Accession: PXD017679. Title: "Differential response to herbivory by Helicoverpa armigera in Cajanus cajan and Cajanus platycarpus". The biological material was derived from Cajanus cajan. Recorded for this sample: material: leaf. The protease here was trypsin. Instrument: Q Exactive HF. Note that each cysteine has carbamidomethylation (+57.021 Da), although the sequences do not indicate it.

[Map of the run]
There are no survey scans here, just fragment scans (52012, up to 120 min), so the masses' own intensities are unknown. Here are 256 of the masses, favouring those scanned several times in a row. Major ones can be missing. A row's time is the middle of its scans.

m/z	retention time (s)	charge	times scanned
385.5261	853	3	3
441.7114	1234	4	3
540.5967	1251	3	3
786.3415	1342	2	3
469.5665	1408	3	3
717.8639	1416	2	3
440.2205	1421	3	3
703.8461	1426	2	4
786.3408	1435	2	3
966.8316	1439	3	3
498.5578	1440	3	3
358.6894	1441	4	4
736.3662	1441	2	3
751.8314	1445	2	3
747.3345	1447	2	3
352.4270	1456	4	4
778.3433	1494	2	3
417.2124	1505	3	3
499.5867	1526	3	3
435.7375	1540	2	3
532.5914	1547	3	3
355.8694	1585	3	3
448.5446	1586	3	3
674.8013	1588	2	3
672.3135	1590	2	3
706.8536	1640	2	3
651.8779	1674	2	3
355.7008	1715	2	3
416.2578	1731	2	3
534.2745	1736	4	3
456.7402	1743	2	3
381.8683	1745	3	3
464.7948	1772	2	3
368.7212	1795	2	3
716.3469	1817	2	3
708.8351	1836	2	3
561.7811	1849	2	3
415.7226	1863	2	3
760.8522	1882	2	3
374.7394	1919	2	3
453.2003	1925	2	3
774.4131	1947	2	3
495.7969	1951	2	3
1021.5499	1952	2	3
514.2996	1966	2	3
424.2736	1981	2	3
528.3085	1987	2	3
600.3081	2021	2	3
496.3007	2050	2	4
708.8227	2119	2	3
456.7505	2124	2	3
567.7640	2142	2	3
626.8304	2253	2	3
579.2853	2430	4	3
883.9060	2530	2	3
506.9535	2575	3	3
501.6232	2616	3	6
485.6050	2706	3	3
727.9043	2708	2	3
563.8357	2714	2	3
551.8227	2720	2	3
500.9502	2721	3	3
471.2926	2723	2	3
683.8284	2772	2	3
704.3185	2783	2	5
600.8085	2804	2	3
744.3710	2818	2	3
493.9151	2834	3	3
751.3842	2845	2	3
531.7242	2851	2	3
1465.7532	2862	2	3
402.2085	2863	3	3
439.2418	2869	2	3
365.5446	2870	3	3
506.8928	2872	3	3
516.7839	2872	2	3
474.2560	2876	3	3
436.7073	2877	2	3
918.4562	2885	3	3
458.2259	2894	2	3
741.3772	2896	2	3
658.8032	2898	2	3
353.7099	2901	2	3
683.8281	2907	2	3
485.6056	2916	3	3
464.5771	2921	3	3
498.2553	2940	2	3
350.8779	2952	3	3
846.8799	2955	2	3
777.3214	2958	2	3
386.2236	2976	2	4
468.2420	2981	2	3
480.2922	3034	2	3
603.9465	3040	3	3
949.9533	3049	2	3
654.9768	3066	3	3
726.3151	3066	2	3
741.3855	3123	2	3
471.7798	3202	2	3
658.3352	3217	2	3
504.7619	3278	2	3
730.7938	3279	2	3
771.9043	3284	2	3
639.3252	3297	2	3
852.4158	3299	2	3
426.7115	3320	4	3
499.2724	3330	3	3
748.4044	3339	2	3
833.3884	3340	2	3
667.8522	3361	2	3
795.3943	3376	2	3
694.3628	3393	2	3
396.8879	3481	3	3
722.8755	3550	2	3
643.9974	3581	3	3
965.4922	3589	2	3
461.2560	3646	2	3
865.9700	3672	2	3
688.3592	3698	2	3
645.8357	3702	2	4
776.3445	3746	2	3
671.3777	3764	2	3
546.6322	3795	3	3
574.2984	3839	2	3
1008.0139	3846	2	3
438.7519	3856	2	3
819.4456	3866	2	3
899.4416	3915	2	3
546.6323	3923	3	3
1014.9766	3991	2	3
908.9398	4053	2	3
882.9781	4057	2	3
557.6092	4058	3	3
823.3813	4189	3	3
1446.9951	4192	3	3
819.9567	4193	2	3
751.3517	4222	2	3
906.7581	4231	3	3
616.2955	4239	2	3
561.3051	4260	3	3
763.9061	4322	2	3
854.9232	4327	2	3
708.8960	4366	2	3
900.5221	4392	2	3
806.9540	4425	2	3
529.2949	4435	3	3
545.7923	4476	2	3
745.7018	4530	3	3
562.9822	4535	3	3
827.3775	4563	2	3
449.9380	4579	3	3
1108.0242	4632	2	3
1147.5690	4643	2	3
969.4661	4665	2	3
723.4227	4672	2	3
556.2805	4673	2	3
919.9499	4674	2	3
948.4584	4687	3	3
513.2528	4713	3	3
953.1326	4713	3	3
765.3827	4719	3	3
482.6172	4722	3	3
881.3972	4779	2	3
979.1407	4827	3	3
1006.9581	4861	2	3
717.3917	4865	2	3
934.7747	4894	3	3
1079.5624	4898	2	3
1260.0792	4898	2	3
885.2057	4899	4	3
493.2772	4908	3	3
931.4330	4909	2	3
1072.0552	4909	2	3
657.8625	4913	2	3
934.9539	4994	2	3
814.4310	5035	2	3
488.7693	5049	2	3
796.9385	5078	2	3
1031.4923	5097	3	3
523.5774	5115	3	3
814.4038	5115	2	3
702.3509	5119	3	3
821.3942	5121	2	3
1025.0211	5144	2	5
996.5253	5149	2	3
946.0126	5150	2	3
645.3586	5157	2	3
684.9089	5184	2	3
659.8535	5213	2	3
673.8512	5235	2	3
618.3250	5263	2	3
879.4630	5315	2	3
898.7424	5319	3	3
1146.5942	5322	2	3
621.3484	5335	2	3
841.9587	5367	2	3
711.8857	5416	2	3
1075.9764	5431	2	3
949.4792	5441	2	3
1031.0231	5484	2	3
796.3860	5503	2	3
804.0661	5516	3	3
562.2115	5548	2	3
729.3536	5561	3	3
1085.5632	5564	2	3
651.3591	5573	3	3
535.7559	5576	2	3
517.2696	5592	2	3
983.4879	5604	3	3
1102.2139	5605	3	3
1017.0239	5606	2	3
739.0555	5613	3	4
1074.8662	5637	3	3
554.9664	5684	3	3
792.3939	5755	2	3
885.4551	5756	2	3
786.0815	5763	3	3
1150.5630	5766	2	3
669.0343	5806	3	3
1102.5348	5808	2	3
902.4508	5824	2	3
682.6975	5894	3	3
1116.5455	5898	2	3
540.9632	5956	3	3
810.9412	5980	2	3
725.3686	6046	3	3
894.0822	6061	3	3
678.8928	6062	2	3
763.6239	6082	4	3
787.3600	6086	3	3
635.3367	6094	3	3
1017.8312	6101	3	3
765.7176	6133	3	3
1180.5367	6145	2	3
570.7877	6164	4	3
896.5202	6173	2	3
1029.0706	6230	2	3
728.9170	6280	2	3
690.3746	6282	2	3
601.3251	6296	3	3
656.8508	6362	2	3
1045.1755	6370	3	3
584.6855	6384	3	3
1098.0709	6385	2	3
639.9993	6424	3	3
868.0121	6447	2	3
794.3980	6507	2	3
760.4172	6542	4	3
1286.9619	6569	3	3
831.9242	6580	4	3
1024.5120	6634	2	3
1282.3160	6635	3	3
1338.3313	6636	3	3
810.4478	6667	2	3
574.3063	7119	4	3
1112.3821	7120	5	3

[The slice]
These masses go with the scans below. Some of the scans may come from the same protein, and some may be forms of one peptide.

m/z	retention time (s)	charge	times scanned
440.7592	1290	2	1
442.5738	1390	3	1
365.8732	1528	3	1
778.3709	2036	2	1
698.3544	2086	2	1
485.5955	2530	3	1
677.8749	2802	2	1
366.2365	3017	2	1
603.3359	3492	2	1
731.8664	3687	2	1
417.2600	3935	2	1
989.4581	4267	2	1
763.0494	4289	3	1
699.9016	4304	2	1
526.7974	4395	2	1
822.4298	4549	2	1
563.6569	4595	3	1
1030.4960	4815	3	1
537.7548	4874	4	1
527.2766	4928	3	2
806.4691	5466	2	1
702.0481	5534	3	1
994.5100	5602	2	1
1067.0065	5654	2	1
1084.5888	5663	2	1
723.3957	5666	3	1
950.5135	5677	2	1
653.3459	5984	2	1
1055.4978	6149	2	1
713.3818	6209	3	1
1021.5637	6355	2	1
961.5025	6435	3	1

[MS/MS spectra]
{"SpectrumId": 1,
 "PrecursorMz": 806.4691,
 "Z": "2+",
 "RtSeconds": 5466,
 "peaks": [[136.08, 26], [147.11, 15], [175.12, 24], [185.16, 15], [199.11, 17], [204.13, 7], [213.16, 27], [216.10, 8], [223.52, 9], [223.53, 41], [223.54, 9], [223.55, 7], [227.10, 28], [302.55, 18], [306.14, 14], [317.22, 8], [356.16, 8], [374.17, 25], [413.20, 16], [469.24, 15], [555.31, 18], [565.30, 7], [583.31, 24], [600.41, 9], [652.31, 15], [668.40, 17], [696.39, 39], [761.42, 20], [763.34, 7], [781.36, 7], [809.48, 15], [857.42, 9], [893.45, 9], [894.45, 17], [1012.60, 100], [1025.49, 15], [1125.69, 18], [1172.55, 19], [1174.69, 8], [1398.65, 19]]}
Putative peptide: LSQSALPSEVGLIIGK
ID confidence: probable
Runners-up: none
From: Protein odr-4 isogeny (KK1_032188, A0A151RUP4)
Identified fragments:
* 147.11 = y1
* 204.13 = y2
* 317.22 = y3
* 374.17 = int SQSA
* 413.20 = int PSEV
* 469.24 = b5-18
* 583.31 = b6-17
* 600.41 = y6
* 1012.60 = y10
* 1125.69 = y11

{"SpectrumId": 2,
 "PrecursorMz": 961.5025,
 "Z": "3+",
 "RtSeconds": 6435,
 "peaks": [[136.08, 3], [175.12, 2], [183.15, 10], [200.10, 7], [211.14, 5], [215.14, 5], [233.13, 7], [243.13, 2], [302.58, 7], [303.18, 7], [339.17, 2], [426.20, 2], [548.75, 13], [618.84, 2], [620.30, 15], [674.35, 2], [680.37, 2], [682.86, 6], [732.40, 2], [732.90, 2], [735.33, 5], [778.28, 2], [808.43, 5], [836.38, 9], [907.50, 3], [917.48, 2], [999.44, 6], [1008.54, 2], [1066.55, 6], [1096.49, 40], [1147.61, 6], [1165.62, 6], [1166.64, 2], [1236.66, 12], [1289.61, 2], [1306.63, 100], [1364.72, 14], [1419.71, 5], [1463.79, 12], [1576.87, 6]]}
Putative peptide: ELNSLSLAHTVAQVIPLPYTDSTEQR
ID confidence: confident
Runners-up: none
From: ER membrane protein complex subunit 1 (KK1_011400, A0A151TDP5)
Identified fragments:
* 136.08 = immonium Y
* 175.12 = y1
* 183.15 = int IP-28
* 200.10 = int AQ
* 211.14 = int IP
* 215.14 = a2
* 243.13 = b2
* 303.18 = y2
* 339.17 = b3-18
* 426.20 = b4-18
* 548.75 = y9^2
* 618.84 = b12^2
* 620.30 = y5
* 674.35 = b13-17^2
* 682.86 = b13^2
* 732.40 = b14^2
* 732.90 = b14^2+i
* 735.33 = y6
* 836.38 = y7
* 999.44 = y8
* 1066.55 = b10
* 1096.49 = y9
* 1147.61 = b11-18
* 1165.62 = b11
* 1236.66 = b12
* 1289.61 = y11-17
* 1306.63 = y11
* 1364.72 = b13
* 1419.71 = y12
* 1463.79 = b14
* 1576.87 = b15

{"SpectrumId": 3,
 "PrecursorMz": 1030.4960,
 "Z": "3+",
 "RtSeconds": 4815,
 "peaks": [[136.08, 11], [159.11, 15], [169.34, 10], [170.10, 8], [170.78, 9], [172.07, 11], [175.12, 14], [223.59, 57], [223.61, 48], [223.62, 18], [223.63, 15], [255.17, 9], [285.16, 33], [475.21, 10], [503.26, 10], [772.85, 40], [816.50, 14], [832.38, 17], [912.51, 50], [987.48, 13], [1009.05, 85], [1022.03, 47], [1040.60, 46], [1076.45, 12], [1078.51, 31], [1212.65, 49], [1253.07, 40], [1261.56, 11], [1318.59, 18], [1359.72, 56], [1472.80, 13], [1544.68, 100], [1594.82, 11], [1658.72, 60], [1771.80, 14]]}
Putative peptide: SVNGLLGYEGVEVINPEGGKEDAEEEAQR picked at isotope +1
ID confidence: probable
Runners-up: none
From: Oxysterol-binding protein 8 (KK1_013941, A0A151SUR2)
Identified fragments:
* 136.08 = immonium Y
* 159.11 = a2
* 175.12 = y1
* 285.16 = int NGL
* 503.26 = y4
* 772.85 = y14^2
* 832.38 = y7
* 1076.45 = y9
* 1078.51 = y20^2
* 1253.07 = y23^2
* 1261.56 = y11
* 1318.59 = y12
* 1544.68 = y14
* 1658.72 = y15
* 1771.80 = y16

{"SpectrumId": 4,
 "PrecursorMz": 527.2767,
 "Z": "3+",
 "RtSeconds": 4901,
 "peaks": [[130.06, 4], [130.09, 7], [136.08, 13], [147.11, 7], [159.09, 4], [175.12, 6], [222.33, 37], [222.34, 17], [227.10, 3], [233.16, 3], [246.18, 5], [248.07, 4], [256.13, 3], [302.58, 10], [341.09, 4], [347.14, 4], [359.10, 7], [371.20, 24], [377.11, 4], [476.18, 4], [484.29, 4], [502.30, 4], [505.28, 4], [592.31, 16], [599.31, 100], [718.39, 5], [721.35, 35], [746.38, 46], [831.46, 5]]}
Putative peptide: RVDIDFLESCVVK
ID confidence: confident
Runners-up: none
From: Pre-mRNA-processing factor 39 (KK1_016946, A0A151T5W3)
Identified fragments:
* 130.09 = y1-17
* 147.11 = y1
* 246.18 = y2
* 248.07 = int SC
* 347.14 = int SCV
* 359.10 = int ESC-18
* 371.20 = b3
* 377.11 = int ESC
* 476.18 = int ESCV
* 484.29 = b4
* 505.28 = y4
* 592.31 = y5
* 599.31 = b5
* 718.39 = a6
* 721.35 = y6
* 746.38 = b6

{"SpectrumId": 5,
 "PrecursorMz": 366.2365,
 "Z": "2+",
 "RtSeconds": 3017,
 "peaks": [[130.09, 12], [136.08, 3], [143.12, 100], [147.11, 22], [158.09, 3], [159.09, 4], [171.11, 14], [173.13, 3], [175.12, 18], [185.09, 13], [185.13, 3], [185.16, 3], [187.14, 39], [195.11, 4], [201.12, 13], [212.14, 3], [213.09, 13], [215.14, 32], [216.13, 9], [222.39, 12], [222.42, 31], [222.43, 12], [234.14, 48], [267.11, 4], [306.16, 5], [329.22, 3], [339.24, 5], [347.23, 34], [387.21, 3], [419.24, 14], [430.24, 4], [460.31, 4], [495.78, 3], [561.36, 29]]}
Putative peptide: unknown

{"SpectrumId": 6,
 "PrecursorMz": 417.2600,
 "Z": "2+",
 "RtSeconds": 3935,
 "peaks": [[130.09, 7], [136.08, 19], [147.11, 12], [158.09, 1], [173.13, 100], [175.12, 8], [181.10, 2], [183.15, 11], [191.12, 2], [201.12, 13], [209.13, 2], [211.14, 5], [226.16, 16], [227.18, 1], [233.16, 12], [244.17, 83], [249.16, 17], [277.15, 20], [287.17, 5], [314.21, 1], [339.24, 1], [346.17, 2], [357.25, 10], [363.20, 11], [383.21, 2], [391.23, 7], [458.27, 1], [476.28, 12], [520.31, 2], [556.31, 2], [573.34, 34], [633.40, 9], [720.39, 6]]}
Putative peptide: SILYIPK
ID confidence: confident
Runners-up: none
From: ER membrane protein complex subunit 1 (KK1_011400, A0A151TDP5)
Identified fragments:
* 130.09 = y1-17
* 136.08 = immonium Y
* 147.11 = y1
* 173.13 = a2
* 183.15 = int IP-28
* 201.12 = b2
* 211.14 = int IP
* 226.16 = y2-18
* 227.18 = int IL
* 244.17 = y2
* 249.16 = int LY-28
* 277.15 = int LY
* 314.21 = b3
* 339.24 = y3-18
* 357.25 = y3
* 520.31 = y4
* 633.40 = y5

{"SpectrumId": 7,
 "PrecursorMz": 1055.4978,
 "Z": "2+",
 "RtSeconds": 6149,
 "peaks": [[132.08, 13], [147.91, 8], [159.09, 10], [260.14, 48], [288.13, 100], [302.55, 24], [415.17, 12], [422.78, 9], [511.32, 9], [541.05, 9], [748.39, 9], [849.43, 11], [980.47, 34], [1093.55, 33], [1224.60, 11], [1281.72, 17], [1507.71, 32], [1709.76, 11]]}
Putative peptide: TWIDSPGEMIMTNLTTGDK
ID confidence: probable
Runners-up: none
From: Oxysterol-binding protein 8 (KK1_013941, A0A151SUR2)
Identified fragments:
* 159.09 = immonium W
* 260.14 = a2
* 288.13 = b2
* 415.17 = int PGEM
* 748.39 = y7
* 849.43 = y8
* 980.47 = y9
* 1093.55 = y10
* 1224.60 = y11
* 1507.71 = y14
* 1709.76 = y16

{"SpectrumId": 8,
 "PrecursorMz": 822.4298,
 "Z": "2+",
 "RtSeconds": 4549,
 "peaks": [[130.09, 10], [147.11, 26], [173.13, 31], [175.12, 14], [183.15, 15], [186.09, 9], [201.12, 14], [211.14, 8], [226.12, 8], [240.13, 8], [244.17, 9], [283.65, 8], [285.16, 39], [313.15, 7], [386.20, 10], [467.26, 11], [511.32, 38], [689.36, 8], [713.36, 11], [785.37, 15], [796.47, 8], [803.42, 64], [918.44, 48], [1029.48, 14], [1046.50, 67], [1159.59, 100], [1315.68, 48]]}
Putative peptide: TVQGVIQDGCNALLR
ID confidence: confident
Runners-up: none
From: Phosphatidylinositide phosphatase SAC1 (KK1_012862, A0A151THN3)
Identified fragments:
* 173.13 = a2
* 175.12 = y1
* 186.09 = int QG
* 201.12 = b2
* 285.16 = int VQG
* 386.20 = b4
* 467.26 = b5-18
* 713.36 = y13-18^2
* 803.42 = y7
* 918.44 = y8
* 1029.48 = y9-17
* 1046.50 = y9
* 1159.59 = y10
* 1315.68 = y12

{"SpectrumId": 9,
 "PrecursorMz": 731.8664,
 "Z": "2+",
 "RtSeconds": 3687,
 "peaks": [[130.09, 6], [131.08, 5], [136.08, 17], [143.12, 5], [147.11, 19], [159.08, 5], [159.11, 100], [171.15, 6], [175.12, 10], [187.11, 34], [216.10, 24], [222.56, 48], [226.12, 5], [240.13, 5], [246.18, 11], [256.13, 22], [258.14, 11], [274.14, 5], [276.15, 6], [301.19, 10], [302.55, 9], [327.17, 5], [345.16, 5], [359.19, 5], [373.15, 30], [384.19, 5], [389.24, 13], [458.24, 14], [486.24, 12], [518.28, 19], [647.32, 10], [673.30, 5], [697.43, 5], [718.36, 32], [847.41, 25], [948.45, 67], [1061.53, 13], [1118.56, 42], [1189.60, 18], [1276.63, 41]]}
Putative peptide: SVSAGLTEAEELEK
ID confidence: confident
Runners-up: none
From: Pre-mRNA-processing factor 39 (KK1_016946, A0A151T5W3)
Identified fragments:
* 130.09 = y1-17
* 131.08 = int SA-28
* 147.11 = y1
* 159.08 = int SA
* 159.11 = a2
* 187.11 = b2
* 216.10 = int SAG
* 256.13 = b3-18
* 258.14 = y2-18
* 274.14 = b3
* 276.15 = y2
* 327.17 = b4-18
* 384.19 = b5-18
* 389.24 = y3
* 518.28 = y4
* 647.32 = y5
* 718.36 = y6
* 847.41 = y7
* 948.45 = y8
* 1061.53 = y9
* 1118.56 = y10
* 1189.60 = y11
* 1276.63 = y12

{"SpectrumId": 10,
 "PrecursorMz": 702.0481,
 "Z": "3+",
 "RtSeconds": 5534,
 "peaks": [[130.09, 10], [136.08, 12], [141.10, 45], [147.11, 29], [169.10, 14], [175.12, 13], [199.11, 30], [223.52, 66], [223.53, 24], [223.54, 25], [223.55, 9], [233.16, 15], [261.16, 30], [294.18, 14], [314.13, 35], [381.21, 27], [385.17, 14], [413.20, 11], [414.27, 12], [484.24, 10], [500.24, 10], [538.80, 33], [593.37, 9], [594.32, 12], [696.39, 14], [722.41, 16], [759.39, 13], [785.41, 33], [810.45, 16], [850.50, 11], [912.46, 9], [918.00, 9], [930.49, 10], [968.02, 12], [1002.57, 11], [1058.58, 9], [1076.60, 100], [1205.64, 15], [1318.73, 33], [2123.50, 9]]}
Putative peptide: APTDVSTILEPEKEVLSFK picked at isotope +1
ID confidence: confident
Runners-up: none
From: Protein odr-4 isogeny (KK1_032188, A0A151RUP4)
Identified fragments:
* 130.09 = y1-17
* 141.10 = a2
* 147.11 = y1
* 169.10 = b2
* 199.11 = int PT
* 294.18 = y2
* 314.13 = int PTD
* 381.21 = y3
* 385.17 = b4
* 413.20 = int PTDV
* 484.24 = b5
* 500.24 = int PTDVS
* 538.80 = y9^2
* 593.37 = y5
* 594.32 = y10-18^2
* 696.39 = int PEKEVL
* 722.41 = y6
* 810.45 = y14^2
* 850.50 = y7
* 968.02 = y17^2
* 1058.58 = y9-18
* 1076.60 = y9
* 1205.64 = y10
* 1318.73 = y11

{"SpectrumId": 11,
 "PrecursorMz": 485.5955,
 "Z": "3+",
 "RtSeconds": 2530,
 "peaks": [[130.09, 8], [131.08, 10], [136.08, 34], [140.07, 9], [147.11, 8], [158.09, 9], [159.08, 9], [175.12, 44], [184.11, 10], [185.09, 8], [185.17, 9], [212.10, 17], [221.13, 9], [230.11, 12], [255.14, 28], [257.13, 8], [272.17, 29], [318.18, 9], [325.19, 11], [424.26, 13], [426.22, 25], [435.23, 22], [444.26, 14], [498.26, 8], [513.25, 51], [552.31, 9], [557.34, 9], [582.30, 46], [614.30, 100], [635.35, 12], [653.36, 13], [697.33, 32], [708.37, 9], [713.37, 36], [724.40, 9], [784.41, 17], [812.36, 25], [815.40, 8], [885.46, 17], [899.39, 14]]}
Putative peptide: QTLVQTAVTSGGHR
ID confidence: confident
Runners-up: none
From: HECT-type E3 ubiquitin transferase (KK1_027973, A0A151S612)
Identified fragments:
* 158.09 = y1-17
* 175.12 = y1
* 212.10 = b2-18
* 230.11 = b2
* 257.13 = y5^2
* 325.19 = b3-18
* 424.26 = b4-18
* 426.22 = y4
* 498.26 = y10-18^2
* 513.25 = y5
* 552.31 = b5-18
* 614.30 = y6
* 653.36 = b6-18
* 713.37 = y7
* 724.40 = b7-18
* 784.41 = y8
* 885.46 = y9

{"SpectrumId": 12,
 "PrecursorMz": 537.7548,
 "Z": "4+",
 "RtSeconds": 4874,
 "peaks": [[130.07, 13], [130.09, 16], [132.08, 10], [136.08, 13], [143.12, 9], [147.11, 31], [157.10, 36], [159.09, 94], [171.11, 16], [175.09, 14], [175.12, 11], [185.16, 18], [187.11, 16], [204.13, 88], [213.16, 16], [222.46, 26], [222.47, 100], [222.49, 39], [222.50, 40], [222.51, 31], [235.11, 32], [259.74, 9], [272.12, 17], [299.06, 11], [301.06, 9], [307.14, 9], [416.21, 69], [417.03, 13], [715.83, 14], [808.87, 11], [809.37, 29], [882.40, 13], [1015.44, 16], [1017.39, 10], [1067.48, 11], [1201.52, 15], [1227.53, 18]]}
Putative peptide: LGVDFWCFHDRDIAPDGK
ID confidence: probable
Runners-up: none
From: Xylose isomerase (KK1_003697, A0A151SRM1)
Identified fragments:
* 130.09 = y1-17
* 143.12 = a2
* 147.11 = y1
* 157.10 = int GV
* 159.09 = immonium W
* 171.11 = b2
* 187.11 = y2-17
* 204.13 = y2
* 272.12 = int GVD
* 416.21 = y4
* 715.83 = y12^2
* 808.87 = y13^2
* 882.40 = y14^2

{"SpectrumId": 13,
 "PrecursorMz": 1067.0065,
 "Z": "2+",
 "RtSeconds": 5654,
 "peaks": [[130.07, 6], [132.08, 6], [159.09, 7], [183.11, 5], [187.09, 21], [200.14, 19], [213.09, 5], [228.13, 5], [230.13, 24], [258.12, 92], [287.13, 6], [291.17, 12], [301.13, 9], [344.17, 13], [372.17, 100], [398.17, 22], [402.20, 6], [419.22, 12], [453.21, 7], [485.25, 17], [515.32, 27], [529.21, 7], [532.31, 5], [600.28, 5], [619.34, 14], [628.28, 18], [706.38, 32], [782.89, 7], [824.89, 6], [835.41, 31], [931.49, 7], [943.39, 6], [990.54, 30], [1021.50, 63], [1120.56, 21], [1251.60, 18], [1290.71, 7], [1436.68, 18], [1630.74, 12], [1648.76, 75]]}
Putative peptide: AWNLPDGQMVWESSLQGSK
ID confidence: confident
Runners-up: none
From: ER membrane protein complex subunit 1 (KK1_011400, A0A151TDP5)
Identified fragments:
* 159.09 = immonium W
* 200.14 = int NL-28
* 213.09 = int PD
* 228.13 = int NL
* 230.13 = a2
* 258.12 = b2
* 291.17 = y3
* 301.13 = int WN
* 344.17 = a3
* 372.17 = b3
* 398.17 = int PDGQ
* 402.20 = y4-17
* 419.22 = y4
* 485.25 = b4
* 529.21 = int PDGQM
* 532.31 = y5
* 619.34 = y6
* 628.28 = int PDGQMV
* 706.38 = y7
* 824.89 = y15^2
* 835.41 = y8
* 1021.50 = y9
* 1120.56 = y10
* 1251.60 = y11
* 1436.68 = y13
* 1630.74 = y15-18
* 1648.76 = y15

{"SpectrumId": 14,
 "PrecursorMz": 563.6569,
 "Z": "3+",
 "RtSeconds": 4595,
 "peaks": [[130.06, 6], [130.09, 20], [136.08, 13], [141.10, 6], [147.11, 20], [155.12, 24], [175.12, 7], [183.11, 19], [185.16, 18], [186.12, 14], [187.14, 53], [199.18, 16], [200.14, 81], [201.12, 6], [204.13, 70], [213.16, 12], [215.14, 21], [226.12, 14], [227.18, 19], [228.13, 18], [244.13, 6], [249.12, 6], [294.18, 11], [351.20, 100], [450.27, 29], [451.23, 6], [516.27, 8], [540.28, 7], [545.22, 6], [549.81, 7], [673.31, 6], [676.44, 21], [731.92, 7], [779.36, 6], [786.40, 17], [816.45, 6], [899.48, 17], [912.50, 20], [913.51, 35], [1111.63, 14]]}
Putative peptide: NLKADKDDLILVFGK
ID confidence: probable
Runners-up: none
From: ER membrane protein complex subunit 1 (KK1_011400, A0A151TDP5)
Identified fragments:
* 130.09 = y1-17
* 147.11 = y1
* 185.16 = int LV-28
* 186.12 = y2-18
* 199.18 = int LI-28
* 200.14 = a2
* 204.13 = y2
* 213.16 = int LV
* 227.18 = int LI
* 228.13 = b2
* 244.13 = int DK
* 351.20 = y3
* 450.27 = y4
* 676.44 = y6

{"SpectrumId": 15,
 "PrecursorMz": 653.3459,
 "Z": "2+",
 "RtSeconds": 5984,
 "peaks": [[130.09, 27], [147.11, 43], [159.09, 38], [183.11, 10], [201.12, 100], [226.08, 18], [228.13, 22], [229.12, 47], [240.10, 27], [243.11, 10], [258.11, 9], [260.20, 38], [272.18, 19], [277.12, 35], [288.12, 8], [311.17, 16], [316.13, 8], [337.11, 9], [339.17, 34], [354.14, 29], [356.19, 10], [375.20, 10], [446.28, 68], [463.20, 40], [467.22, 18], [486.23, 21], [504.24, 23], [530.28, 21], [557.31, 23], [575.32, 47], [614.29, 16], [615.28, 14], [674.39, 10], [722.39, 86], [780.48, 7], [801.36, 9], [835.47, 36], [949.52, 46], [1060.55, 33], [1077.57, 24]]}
Putative peptide: VEQNLFEWLK
ID confidence: confident
Runners-up: none
From: ER membrane protein complex subunit 1 (KK1_011400, A0A151TDP5)
Identified fragments:
* 130.09 = y1-17
* 147.11 = y1
* 159.09 = immonium W
* 201.12 = a2
* 228.13 = int NL
* 229.12 = b2
* 240.10 = int EQ-18
* 243.11 = int QN
* 258.11 = int EQ
* 260.20 = y2
* 277.12 = int FE
* 316.13 = int EW
* 339.17 = b3-18
* 356.19 = int QNL
* 375.20 = int NLF
* 446.28 = y3
* 463.20 = int FEW
* 504.24 = int NLFE
* 530.28 = y8-18^2
* 557.31 = y4-18
* 575.32 = y4
* 722.39 = y5
* 835.47 = y6
* 949.52 = y7
* 1060.55 = y8-17
* 1077.57 = y8

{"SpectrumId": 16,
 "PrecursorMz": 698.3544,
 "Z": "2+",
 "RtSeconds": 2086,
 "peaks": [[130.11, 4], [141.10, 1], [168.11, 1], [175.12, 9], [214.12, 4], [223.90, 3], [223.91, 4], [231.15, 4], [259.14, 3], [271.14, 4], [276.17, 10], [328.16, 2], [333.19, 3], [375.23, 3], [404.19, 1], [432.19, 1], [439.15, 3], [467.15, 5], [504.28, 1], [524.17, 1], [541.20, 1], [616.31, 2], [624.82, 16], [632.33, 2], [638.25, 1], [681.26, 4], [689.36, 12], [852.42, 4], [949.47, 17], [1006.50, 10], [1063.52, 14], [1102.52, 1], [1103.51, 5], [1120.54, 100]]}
Putative peptide: unidentified

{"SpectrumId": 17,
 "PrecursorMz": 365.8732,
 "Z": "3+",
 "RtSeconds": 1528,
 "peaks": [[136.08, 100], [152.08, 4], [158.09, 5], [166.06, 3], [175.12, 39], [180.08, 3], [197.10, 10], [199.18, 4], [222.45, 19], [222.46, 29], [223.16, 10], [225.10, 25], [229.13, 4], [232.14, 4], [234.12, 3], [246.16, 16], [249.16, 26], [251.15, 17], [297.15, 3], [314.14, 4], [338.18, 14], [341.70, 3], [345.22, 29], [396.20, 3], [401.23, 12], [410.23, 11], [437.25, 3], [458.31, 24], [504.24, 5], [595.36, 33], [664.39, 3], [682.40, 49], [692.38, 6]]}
Putative peptide: YIHSHLVAR
ID confidence: confident
Runners-up: none
From: 5'-AMP-activated protein kinase subunit beta-1 (KK1_020154, A0A151U9J1)
Identified fragments:
* 136.08 = immonium Y
* 158.09 = y1-17
* 175.12 = y1
* 197.10 = int HS-28
* 223.16 = int IH-28
* 225.10 = int HS
* 229.13 = y2-17
* 246.16 = y2
* 249.16 = a2
* 251.15 = int IH
* 338.18 = int IHS
* 341.70 = y6^2
* 345.22 = y3
* 396.20 = b3-18
* 401.23 = y7-18^2
* 410.23 = y7^2
* 437.25 = int SHLV
* 458.31 = y4
* 595.36 = y5
* 664.39 = y6-18
* 682.40 = y6

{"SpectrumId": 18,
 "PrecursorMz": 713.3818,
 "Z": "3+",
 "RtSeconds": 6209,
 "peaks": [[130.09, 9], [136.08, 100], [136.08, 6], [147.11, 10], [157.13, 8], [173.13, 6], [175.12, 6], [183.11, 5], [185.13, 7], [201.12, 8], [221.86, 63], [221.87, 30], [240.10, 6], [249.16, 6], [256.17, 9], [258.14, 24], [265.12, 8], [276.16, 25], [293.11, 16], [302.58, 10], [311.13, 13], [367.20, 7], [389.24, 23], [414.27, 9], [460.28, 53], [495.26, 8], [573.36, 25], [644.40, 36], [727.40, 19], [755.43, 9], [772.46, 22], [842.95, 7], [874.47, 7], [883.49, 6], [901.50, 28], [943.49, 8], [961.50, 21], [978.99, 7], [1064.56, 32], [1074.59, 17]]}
Putative peptide: LGKLEDAFSLYEQAIAIEK
ID confidence: confident
Runners-up: none
From: Pre-mRNA-processing factor 39 (KK1_016946, A0A151T5W3)
Identified fragments:
* 130.09 = y1-17
* 136.08 = immonium Y
* 147.11 = y1
* 157.13 = int AI-28
* 173.13 = int SL-28
* 183.11 = int SL-18
* 185.13 = int AI
* 201.12 = int SL
* 256.17 = int AIA
* 258.14 = y2-18
* 265.12 = int YE-28
* 276.16 = y2
* 293.11 = int YE
* 389.24 = y3
* 460.28 = y4
* 573.36 = y5
* 644.40 = y6
* 727.40 = b7
* 755.43 = y7-17
* 772.46 = y7
* 874.47 = b8
* 883.49 = y8-18
* 901.50 = y8
* 943.49 = b9-18
* 961.50 = b9
* 1064.56 = y9
* 1074.59 = b10

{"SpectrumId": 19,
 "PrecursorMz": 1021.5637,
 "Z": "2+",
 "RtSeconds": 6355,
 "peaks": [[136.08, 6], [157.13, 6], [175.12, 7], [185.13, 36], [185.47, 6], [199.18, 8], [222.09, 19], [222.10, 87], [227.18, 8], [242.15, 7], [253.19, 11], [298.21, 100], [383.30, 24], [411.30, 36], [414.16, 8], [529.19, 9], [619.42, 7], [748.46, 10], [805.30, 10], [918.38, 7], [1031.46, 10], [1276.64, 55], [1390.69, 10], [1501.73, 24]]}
Putative peptide: LALLIQNPSNDDEFLLVK
ID confidence: probable
Runners-up: none
From: Beta-lactamase-like protein 2 (KK1_007844, A0A151U787)
Identified fragments:
* 157.13 = a2
* 185.13 = b2
* 199.18 = int LL-28
* 227.18 = int LL
* 242.15 = int IQ
* 298.21 = b3
* 383.30 = a4
* 411.30 = b4
* 414.16 = int PSND
* 529.19 = int PSNDD
* 619.42 = y5
* 748.46 = y6
* 1276.64 = y11
* 1390.69 = y12
* 1501.73 = y13-17

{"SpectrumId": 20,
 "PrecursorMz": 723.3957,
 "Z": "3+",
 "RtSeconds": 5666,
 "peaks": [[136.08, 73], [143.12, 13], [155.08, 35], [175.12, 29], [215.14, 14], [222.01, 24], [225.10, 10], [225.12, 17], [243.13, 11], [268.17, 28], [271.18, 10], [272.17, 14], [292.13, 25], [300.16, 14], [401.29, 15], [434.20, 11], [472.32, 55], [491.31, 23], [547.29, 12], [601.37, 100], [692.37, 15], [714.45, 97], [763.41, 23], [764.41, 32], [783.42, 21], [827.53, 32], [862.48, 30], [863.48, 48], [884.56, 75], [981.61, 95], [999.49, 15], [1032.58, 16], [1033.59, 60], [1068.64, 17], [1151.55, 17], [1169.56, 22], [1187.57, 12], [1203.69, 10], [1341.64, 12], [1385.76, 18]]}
Putative peptide: AAYQLVHSETSPGLLEAIIR
ID confidence: confident
Runners-up: none
From: Pre-mRNA-processing factor 39 (KK1_016946, A0A151T5W3)
Identified fragments:
* 136.08 = immonium Y
* 155.08 = int PG
* 175.12 = y1
* 215.14 = int LE-28
* 225.10 = int HS
* 225.12 = int LE-18
* 243.13 = int LE
* 268.17 = int PGL
* 271.18 = y2-17
* 292.13 = int YQ
* 401.29 = y3
* 434.20 = b4
* 472.32 = y4
* 491.31 = y9^2
* 547.29 = b5
* 601.37 = y5
* 714.45 = y6
* 783.42 = b7
* 827.53 = y7
* 884.56 = y8
* 981.61 = y9
* 999.49 = b9
* 1068.64 = y10
* 1169.56 = b11-18
* 1187.57 = b11
* 1341.64 = b13
* 1385.76 = y13

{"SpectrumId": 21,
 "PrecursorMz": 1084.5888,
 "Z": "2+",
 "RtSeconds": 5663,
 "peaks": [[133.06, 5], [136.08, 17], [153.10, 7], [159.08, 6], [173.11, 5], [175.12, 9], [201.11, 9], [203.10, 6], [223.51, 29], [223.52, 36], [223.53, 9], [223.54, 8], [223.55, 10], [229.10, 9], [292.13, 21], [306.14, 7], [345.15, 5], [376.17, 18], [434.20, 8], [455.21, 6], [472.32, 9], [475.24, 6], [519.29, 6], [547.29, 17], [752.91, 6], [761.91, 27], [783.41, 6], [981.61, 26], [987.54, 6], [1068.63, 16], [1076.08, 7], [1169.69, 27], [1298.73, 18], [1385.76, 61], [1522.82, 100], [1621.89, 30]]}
The same neutral mass as scan 20, at another charge and at about the same time. The peaks in common include scan 20's b4, b5, b7, y1, y4, y9, y10 and y13.
Putative peptide: AAYQLVHSETSPGLLEAIIR
ID confidence: confident
Runners-up: none
From: Pre-mRNA-processing factor 39 (KK1_016946, A0A151T5W3)
Identified fragments:
* 136.08 = immonium Y
* 175.12 = y1
* 292.13 = int YQ
* 306.14 = b3
* 434.20 = b4
* 472.32 = y4
* 519.29 = a5
* 547.29 = b5
* 752.91 = y14-18^2
* 761.91 = y14^2
* 783.41 = b7
* 981.61 = y9
* 1068.63 = y10
* 1076.08 = precursor-17^2
* 1169.69 = y11
* 1298.73 = y12
* 1385.76 = y13
* 1522.82 = y14
* 1621.89 = y15

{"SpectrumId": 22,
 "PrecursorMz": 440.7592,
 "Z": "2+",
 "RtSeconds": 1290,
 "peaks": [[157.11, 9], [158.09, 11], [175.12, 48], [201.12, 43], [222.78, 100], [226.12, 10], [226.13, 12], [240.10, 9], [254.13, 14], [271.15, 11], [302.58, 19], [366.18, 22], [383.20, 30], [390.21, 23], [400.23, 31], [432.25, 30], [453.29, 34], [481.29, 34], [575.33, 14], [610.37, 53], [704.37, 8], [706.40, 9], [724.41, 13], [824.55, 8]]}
Putative peptide: RNPIPQR
ID confidence: confident
Runners-up: none
From: Cytochrome c oxidase subunit 2 (KK1_031070, A0A151RXJ7)
Identified fragments:
* 157.11 = y1-18
* 158.09 = y1-17
* 175.12 = y1
* 226.12 = int PQ
* 254.13 = b2-17
* 271.15 = b2
* 383.20 = y3-17
* 400.23 = y3
* 432.25 = precursor-17^2
* 453.29 = a4
* 481.29 = b4
* 610.37 = y5
* 706.40 = b6
* 724.41 = y6

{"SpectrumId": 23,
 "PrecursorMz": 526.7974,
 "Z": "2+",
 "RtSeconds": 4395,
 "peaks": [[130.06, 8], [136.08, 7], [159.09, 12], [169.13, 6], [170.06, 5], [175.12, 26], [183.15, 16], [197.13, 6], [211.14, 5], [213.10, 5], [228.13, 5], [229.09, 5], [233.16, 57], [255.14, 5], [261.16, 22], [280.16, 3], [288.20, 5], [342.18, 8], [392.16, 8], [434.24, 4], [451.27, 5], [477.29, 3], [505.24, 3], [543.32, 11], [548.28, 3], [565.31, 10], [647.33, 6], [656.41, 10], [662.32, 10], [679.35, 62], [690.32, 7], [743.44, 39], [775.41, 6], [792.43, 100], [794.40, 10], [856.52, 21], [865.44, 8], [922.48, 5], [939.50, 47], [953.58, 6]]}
Putative peptide: IFINNYLR
ID confidence: confident
Runners-up: none
From: ER membrane protein complex subunit 1 (KK1_011400, A0A151TDP5)
Identified fragments:
* 136.08 = immonium Y
* 175.12 = y1
* 228.13 = int IN
* 229.09 = int NN
* 233.16 = a2
* 261.16 = b2
* 288.20 = y2
* 342.18 = int INN
* 392.16 = int NNY
* 434.24 = y3-17
* 451.27 = y3
* 505.24 = int INNY
* 548.28 = y4-17
* 565.31 = y4
* 662.32 = y5-17
* 679.35 = y5
* 775.41 = y6-17
* 792.43 = y6
* 922.48 = y7-17
* 939.50 = y7
Probable co-eluting peptide: VPLSLALSPR (2+), giving b2 197.13, y5 543.32, y6 656.41, y7 743.44, y8 856.52, y9 953.58

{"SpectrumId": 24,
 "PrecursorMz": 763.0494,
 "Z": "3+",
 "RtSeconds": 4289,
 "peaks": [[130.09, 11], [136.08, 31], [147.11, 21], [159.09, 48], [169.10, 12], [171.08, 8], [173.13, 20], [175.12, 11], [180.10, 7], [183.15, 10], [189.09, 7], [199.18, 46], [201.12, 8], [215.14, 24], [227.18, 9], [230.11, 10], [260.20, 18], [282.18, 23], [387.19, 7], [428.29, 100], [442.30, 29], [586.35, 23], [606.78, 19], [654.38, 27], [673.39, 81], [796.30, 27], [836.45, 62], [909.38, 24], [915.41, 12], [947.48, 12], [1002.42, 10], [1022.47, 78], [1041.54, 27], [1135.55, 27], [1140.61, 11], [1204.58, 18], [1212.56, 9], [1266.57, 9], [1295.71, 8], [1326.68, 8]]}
Putative peptide: ILWANHGDDISTQYSGTPALK
ID confidence: probable
Runners-up: none
From: Phosphatidylinositide phosphatase SAC1 (KK1_012862, A0A151THN3)
Identified fragments:
* 130.09 = y1-17
* 136.08 = immonium Y
* 147.11 = y1
* 159.09 = immonium W
* 169.10 = int PA
* 171.08 = int ST-18
* 189.09 = int ST
* 199.18 = a2
* 227.18 = b2
* 230.11 = int TQ
* 260.20 = y2
* 282.18 = int PAL
* 428.29 = y4
* 586.35 = y6
* 673.39 = y7
* 836.45 = y8
* 947.48 = y9-17
* 1022.47 = b9
* 1135.55 = b10
* 1204.58 = b11-18
Probable co-eluting peptide: SLGEVCNLPDPVVK (2+), giving b2 201.12, b4 387.19, y4 442.30, y6 654.38, y9 1041.54, y10 1140.61, y12 1326.68

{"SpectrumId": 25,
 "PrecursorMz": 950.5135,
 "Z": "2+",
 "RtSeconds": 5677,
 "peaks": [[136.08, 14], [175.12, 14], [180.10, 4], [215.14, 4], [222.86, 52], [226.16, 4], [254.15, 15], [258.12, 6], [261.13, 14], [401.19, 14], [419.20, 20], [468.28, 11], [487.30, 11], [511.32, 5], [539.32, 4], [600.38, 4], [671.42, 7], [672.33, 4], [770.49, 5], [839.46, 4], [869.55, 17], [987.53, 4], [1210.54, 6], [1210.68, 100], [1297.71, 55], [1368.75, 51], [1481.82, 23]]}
Putative peptide: GTLM(ox)IASPEDVVAIQALR
ID confidence: confident
Runners-up: none
From: ER membrane protein complex subunit 1 (KK1_011400, A0A151TDP5)
Identified fragments:
* 175.12 = y1
* 215.14 = int TL
* 254.15 = b3-18
* 261.13 = int LM(ox)
* 401.19 = b4-18
* 419.20 = b4
* 468.28 = b5-64
* 487.30 = y4
* 539.32 = b6-64
* 600.38 = y5
* 671.42 = y6
* 672.33 = b7-18
* 770.49 = y7
* 869.55 = y8
* 1210.68 = y11
* 1297.71 = y12
* 1368.75 = y13
* 1481.82 = y14

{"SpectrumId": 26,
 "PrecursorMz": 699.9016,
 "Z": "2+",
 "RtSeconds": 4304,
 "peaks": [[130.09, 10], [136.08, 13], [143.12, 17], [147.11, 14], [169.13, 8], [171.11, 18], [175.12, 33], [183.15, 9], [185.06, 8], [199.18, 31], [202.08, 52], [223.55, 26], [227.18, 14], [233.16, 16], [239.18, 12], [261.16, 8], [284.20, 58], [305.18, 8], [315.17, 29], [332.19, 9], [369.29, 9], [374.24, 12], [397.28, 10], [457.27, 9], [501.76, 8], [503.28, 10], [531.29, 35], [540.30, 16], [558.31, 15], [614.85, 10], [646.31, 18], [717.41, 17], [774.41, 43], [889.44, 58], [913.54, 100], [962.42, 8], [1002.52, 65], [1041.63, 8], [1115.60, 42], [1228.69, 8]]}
Putative peptide: no reliable match

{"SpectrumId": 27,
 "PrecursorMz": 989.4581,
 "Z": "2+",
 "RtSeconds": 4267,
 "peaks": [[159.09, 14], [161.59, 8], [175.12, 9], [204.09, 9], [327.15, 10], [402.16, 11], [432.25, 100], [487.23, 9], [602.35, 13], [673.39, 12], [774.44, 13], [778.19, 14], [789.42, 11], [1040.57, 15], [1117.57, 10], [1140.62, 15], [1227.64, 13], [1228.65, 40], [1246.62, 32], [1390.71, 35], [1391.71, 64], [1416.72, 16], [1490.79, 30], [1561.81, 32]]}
Putative peptide: no confident match

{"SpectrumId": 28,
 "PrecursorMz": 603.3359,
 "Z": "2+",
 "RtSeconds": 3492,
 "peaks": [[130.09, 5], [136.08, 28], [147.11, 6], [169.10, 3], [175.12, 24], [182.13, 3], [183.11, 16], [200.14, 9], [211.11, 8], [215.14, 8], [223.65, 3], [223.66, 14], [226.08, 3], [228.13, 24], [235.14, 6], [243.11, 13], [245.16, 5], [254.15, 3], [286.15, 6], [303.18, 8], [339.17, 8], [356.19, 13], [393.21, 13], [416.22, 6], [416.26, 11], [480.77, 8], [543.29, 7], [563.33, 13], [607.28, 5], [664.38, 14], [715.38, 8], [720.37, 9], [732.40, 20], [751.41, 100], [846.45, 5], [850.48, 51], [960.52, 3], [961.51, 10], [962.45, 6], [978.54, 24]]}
Putative peptide: LNQVSTFIQR
ID confidence: confident
Runners-up: none
From: Cytochrome c oxidase subunit 2 (KK1_031070, A0A151RXJ7)
Identified fragments:
* 175.12 = y1
* 200.14 = a2
* 211.11 = b2-17
* 228.13 = b2
* 243.11 = int NQ
* 286.15 = y2-17
* 303.18 = y2
* 339.17 = b3-17
* 356.19 = b3
* 416.26 = y3
* 480.77 = y8-18^2
* 563.33 = y4
* 664.38 = y5
* 751.41 = y6
* 850.48 = y7
* 960.52 = y8-18
* 961.51 = y8-17
* 978.54 = y8

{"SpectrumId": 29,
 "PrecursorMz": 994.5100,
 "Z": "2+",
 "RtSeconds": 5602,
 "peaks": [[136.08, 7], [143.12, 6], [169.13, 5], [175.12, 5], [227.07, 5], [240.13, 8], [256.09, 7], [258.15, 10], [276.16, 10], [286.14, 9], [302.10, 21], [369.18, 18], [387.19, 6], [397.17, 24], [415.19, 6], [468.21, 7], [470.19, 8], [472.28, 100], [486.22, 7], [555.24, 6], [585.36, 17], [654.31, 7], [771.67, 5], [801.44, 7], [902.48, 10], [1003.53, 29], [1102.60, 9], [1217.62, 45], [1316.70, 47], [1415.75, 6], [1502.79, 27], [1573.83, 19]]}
Putative peptide: EDGLASVVDVTTSELPVEK
ID confidence: confident
Runners-up: none
From: ER membrane protein complex subunit 1 (KK1_011400, A0A151TDP5)
Identified fragments:
* 227.07 = b2-18
* 258.15 = y2-18
* 276.16 = y2
* 286.14 = int DGL
* 302.10 = b3
* 387.19 = a4
* 397.17 = b4-18
* 415.19 = b4
* 468.21 = b5-18
* 472.28 = y4
* 486.22 = b5
* 555.24 = b6-18
* 585.36 = y5
* 654.31 = b7-18
* 801.44 = y7
* 902.48 = y8
* 1003.53 = y9
* 1102.60 = y10
* 1217.62 = y11
* 1316.70 = y12
* 1415.75 = y13
* 1502.79 = y14
* 1573.83 = y15

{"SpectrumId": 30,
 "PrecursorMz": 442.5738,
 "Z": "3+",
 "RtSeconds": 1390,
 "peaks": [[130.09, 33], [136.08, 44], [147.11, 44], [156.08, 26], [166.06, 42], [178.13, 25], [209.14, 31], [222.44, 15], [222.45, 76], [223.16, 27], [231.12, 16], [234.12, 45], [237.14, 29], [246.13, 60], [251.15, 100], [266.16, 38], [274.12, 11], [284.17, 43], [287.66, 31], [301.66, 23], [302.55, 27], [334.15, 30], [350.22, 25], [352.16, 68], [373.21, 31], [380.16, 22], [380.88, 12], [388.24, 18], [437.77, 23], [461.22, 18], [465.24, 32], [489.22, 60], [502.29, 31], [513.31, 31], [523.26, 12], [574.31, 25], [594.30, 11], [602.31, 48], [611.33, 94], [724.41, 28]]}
Putative peptide: LHVDHLAQQHK
ID confidence: confident
Runners-up: none
From: Beta-lactamase-like protein 2 (KK1_007844, A0A151U787)
Identified fragments:
* 130.09 = y1-17
* 147.11 = y1
* 223.16 = a2
* 251.15 = b2
* 266.16 = y2-18
* 284.17 = y2
* 301.66 = b5^2
* 350.22 = b3
* 352.16 = int HVD
* 465.24 = b4
* 489.22 = int HVDH
* 523.26 = y4-17
* 574.31 = a5
* 594.30 = y5-17
* 602.31 = b5
* 611.33 = y5
* 724.41 = y6

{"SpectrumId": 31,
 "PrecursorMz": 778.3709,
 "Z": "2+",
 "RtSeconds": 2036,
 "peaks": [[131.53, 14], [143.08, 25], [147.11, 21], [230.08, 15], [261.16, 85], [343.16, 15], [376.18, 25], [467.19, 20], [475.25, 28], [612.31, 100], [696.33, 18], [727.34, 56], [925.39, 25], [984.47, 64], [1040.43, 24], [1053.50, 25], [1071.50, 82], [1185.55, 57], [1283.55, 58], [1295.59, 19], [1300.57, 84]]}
Putative peptide: AAIDNSGSIDHVDNK
ID confidence: confident
Runners-up: none
From: Oxysterol-binding protein 8 (KK1_013941, A0A151SUR2)
Identified fragments:
* 143.08 = b2
* 147.11 = y1
* 230.08 = int DN
* 261.16 = y2
* 343.16 = int IDN
* 376.18 = y3
* 467.19 = int DHVD
* 475.25 = y4
* 612.31 = y5
* 727.34 = y6
* 984.47 = y9
* 1053.50 = y10-18
* 1071.50 = y10
* 1185.55 = y11
* 1283.55 = y12-17
* 1295.59 = b13
* 1300.57 = y12

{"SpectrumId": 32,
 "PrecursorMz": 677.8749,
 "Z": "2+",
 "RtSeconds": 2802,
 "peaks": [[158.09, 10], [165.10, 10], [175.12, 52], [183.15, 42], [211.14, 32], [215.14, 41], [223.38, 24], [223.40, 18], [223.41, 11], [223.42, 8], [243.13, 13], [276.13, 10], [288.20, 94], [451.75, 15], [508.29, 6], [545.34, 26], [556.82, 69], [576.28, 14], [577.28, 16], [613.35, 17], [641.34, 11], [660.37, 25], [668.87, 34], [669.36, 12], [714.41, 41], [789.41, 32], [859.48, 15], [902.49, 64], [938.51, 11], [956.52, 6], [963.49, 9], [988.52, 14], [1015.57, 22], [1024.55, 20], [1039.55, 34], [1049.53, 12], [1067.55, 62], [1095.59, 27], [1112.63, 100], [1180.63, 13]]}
Putative peptide: ELAGNRPLSELR
ID confidence: confident
Runners-up: none
From: Pre-mRNA-processing factor 39 (KK1_016946, A0A151T5W3)
Identified fragments:
* 158.09 = y1-17
* 175.12 = y1
* 183.15 = int PL-28
* 211.14 = int PL
* 215.14 = a2
* 243.13 = b2
* 288.20 = y2
* 613.35 = y11^2
* 641.34 = b6
* 668.87 = precursor-18^2
* 669.36 = precursor-17^2
* 714.41 = y6
* 938.51 = b9
* 1024.55 = y9-17
* 1039.55 = a10
* 1049.53 = b10-18
* 1067.55 = b10
* 1095.59 = y10-17
* 1180.63 = b11

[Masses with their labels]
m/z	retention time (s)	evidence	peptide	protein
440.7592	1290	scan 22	RNPIPQR	Cytochrome c oxidase subunit 2 (A0A151RXJ7)
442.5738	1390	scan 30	LHVDHLAQQHK	Beta-lactamase-like protein 2 (A0A151U787)
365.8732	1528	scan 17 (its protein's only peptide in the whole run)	YIHSHLVAR	5'-AMP-activated protein kinase subunit beta-1 (A0A151U9J1) (rests on one peptide)
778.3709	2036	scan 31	AAIDNSGSIDHVDNK	Oxysterol-binding protein 8 (A0A151SUR2)
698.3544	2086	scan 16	unlabelled	-
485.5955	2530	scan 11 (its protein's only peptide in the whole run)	QTLVQTAVTSGGHR	HECT-type E3 ubiquitin transferase (A0A151S612) (rests on one peptide)
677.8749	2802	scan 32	ELAGNRPLSELR	Pre-mRNA-processing factor 39 (A0A151T5W3)
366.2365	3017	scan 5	unlabelled	-
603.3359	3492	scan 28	LNQVSTFIQR	Cytochrome c oxidase subunit 2 (A0A151RXJ7)
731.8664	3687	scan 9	SVSAGLTEAEELEK	Pre-mRNA-processing factor 39 (A0A151T5W3)
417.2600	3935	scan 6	SILYIPK	ER membrane protein complex subunit 1 (A0A151TDP5)
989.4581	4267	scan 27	unlabelled	-
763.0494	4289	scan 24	ILWANHGDDISTQYSGTPALK	Phosphatidylinositide phosphatase SAC1 (A0A151THN3)
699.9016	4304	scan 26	unlabelled	-
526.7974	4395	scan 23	IFINNYLR	ER membrane protein complex subunit 1 (A0A151TDP5)
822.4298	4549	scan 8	TVQGVIQDGCNALLR	Phosphatidylinositide phosphatase SAC1 (A0A151THN3)
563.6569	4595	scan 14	NLKADKDDLILVFGK	ER membrane protein complex subunit 1 (A0A151TDP5)
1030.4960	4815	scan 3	SVNGLLGYEGVEVINPEGGKEDAEEEAQR picked at isotope +1	Oxysterol-binding protein 8 (A0A151SUR2)
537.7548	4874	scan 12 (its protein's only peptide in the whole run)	LGVDFWCFHDRDIAPDGK	Xylose isomerase (A0A151SRM1) (rests on one peptide)
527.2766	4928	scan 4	RVDIDFLESCVVK	Pre-mRNA-processing factor 39 (A0A151T5W3)
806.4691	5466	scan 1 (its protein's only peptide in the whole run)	LSQSALPSEVGLIIGK	Protein odr-4 isogeny (A0A151RUP4) (rests on one peptide)
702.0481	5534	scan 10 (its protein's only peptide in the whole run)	APTDVSTILEPEKEVLSFK picked at isotope +1	Protein odr-4 isogeny (A0A151RUP4) (rests on one peptide)
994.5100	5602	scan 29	EDGLASVVDVTTSELPVEK	ER membrane protein complex subunit 1 (A0A151TDP5)
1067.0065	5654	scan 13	AWNLPDGQMVWESSLQGSK	ER membrane protein complex subunit 1 (A0A151TDP5)
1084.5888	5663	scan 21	AAYQLVHSETSPGLLEAIIR	Pre-mRNA-processing factor 39 (A0A151T5W3)
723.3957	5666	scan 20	AAYQLVHSETSPGLLEAIIR	Pre-mRNA-processing factor 39 (A0A151T5W3)
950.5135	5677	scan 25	GTLM(ox)IASPEDVVAIQALR	ER membrane protein complex subunit 1 (A0A151TDP5)
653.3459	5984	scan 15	VEQNLFEWLK	ER membrane protein complex subunit 1 (A0A151TDP5)
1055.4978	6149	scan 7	TWIDSPGEMIMTNLTTGDK	Oxysterol-binding protein 8 (A0A151SUR2)
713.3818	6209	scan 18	LGKLEDAFSLYEQAIAIEK	Pre-mRNA-processing factor 39 (A0A151T5W3)
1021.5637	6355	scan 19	LALLIQNPSNDDEFLLVK	Beta-lactamase-like protein 2 (A0A151U787)
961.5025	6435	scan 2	ELNSLSLAHTVAQVIPLPYTDSTEQR	ER membrane protein complex subunit 1 (A0A151TDP5)

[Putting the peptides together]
- Scans 1 and 10: 2 peptides of Protein odr-4 isogeny (KK1_032188, A0A151RUP4). These scans cover residues 19-34 and 398-416 of its 481 residues.
- Scans 2, 6, 13, 14, 15, 23, 25 and 29: 8 peptides of ER membrane protein complex subunit 1 (KK1_011400, A0A151TDP5). These scans cover residues 111-129, 133-154, 371-378, 409-427, 435-444, 452-469 and 574-599 of its 982 residues.
- Scans 3, 7 and 31: 3 peptides of Oxysterol-binding protein 8 (KK1_013941, A0A151SUR2). These scans cover residues 30-58, 237-255 and 427-441 of its 456 residues.
- Scans 4, 9, 18, 20, 21 and 32: 5 peptides of Pre-mRNA-processing factor 39 (KK1_016946, A0A151T5W3). These scans cover residues 365-376, 411-424, 555-574, 582-600 and 662-674 of its 868 residues.
- Scans 8 and 24: 2 peptides of Phosphatidylinositide phosphatase SAC1 (KK1_012862, A0A151THN3). These scans cover residues 444-464 and 474-488 of its 595 residues.
- Scans 19 and 30: 2 peptides of Beta-lactamase-like protein 2 (KK1_007844, A0A151U787). These scans cover residues 6-23 and 475-485 of its 509 residues.
- Scans 22 and 28: 2 peptides of Cytochrome c oxidase subunit 2 (KK1_031070, A0A151RXJ7). These scans cover residues 201-207 and 338-347 of its 387 residues.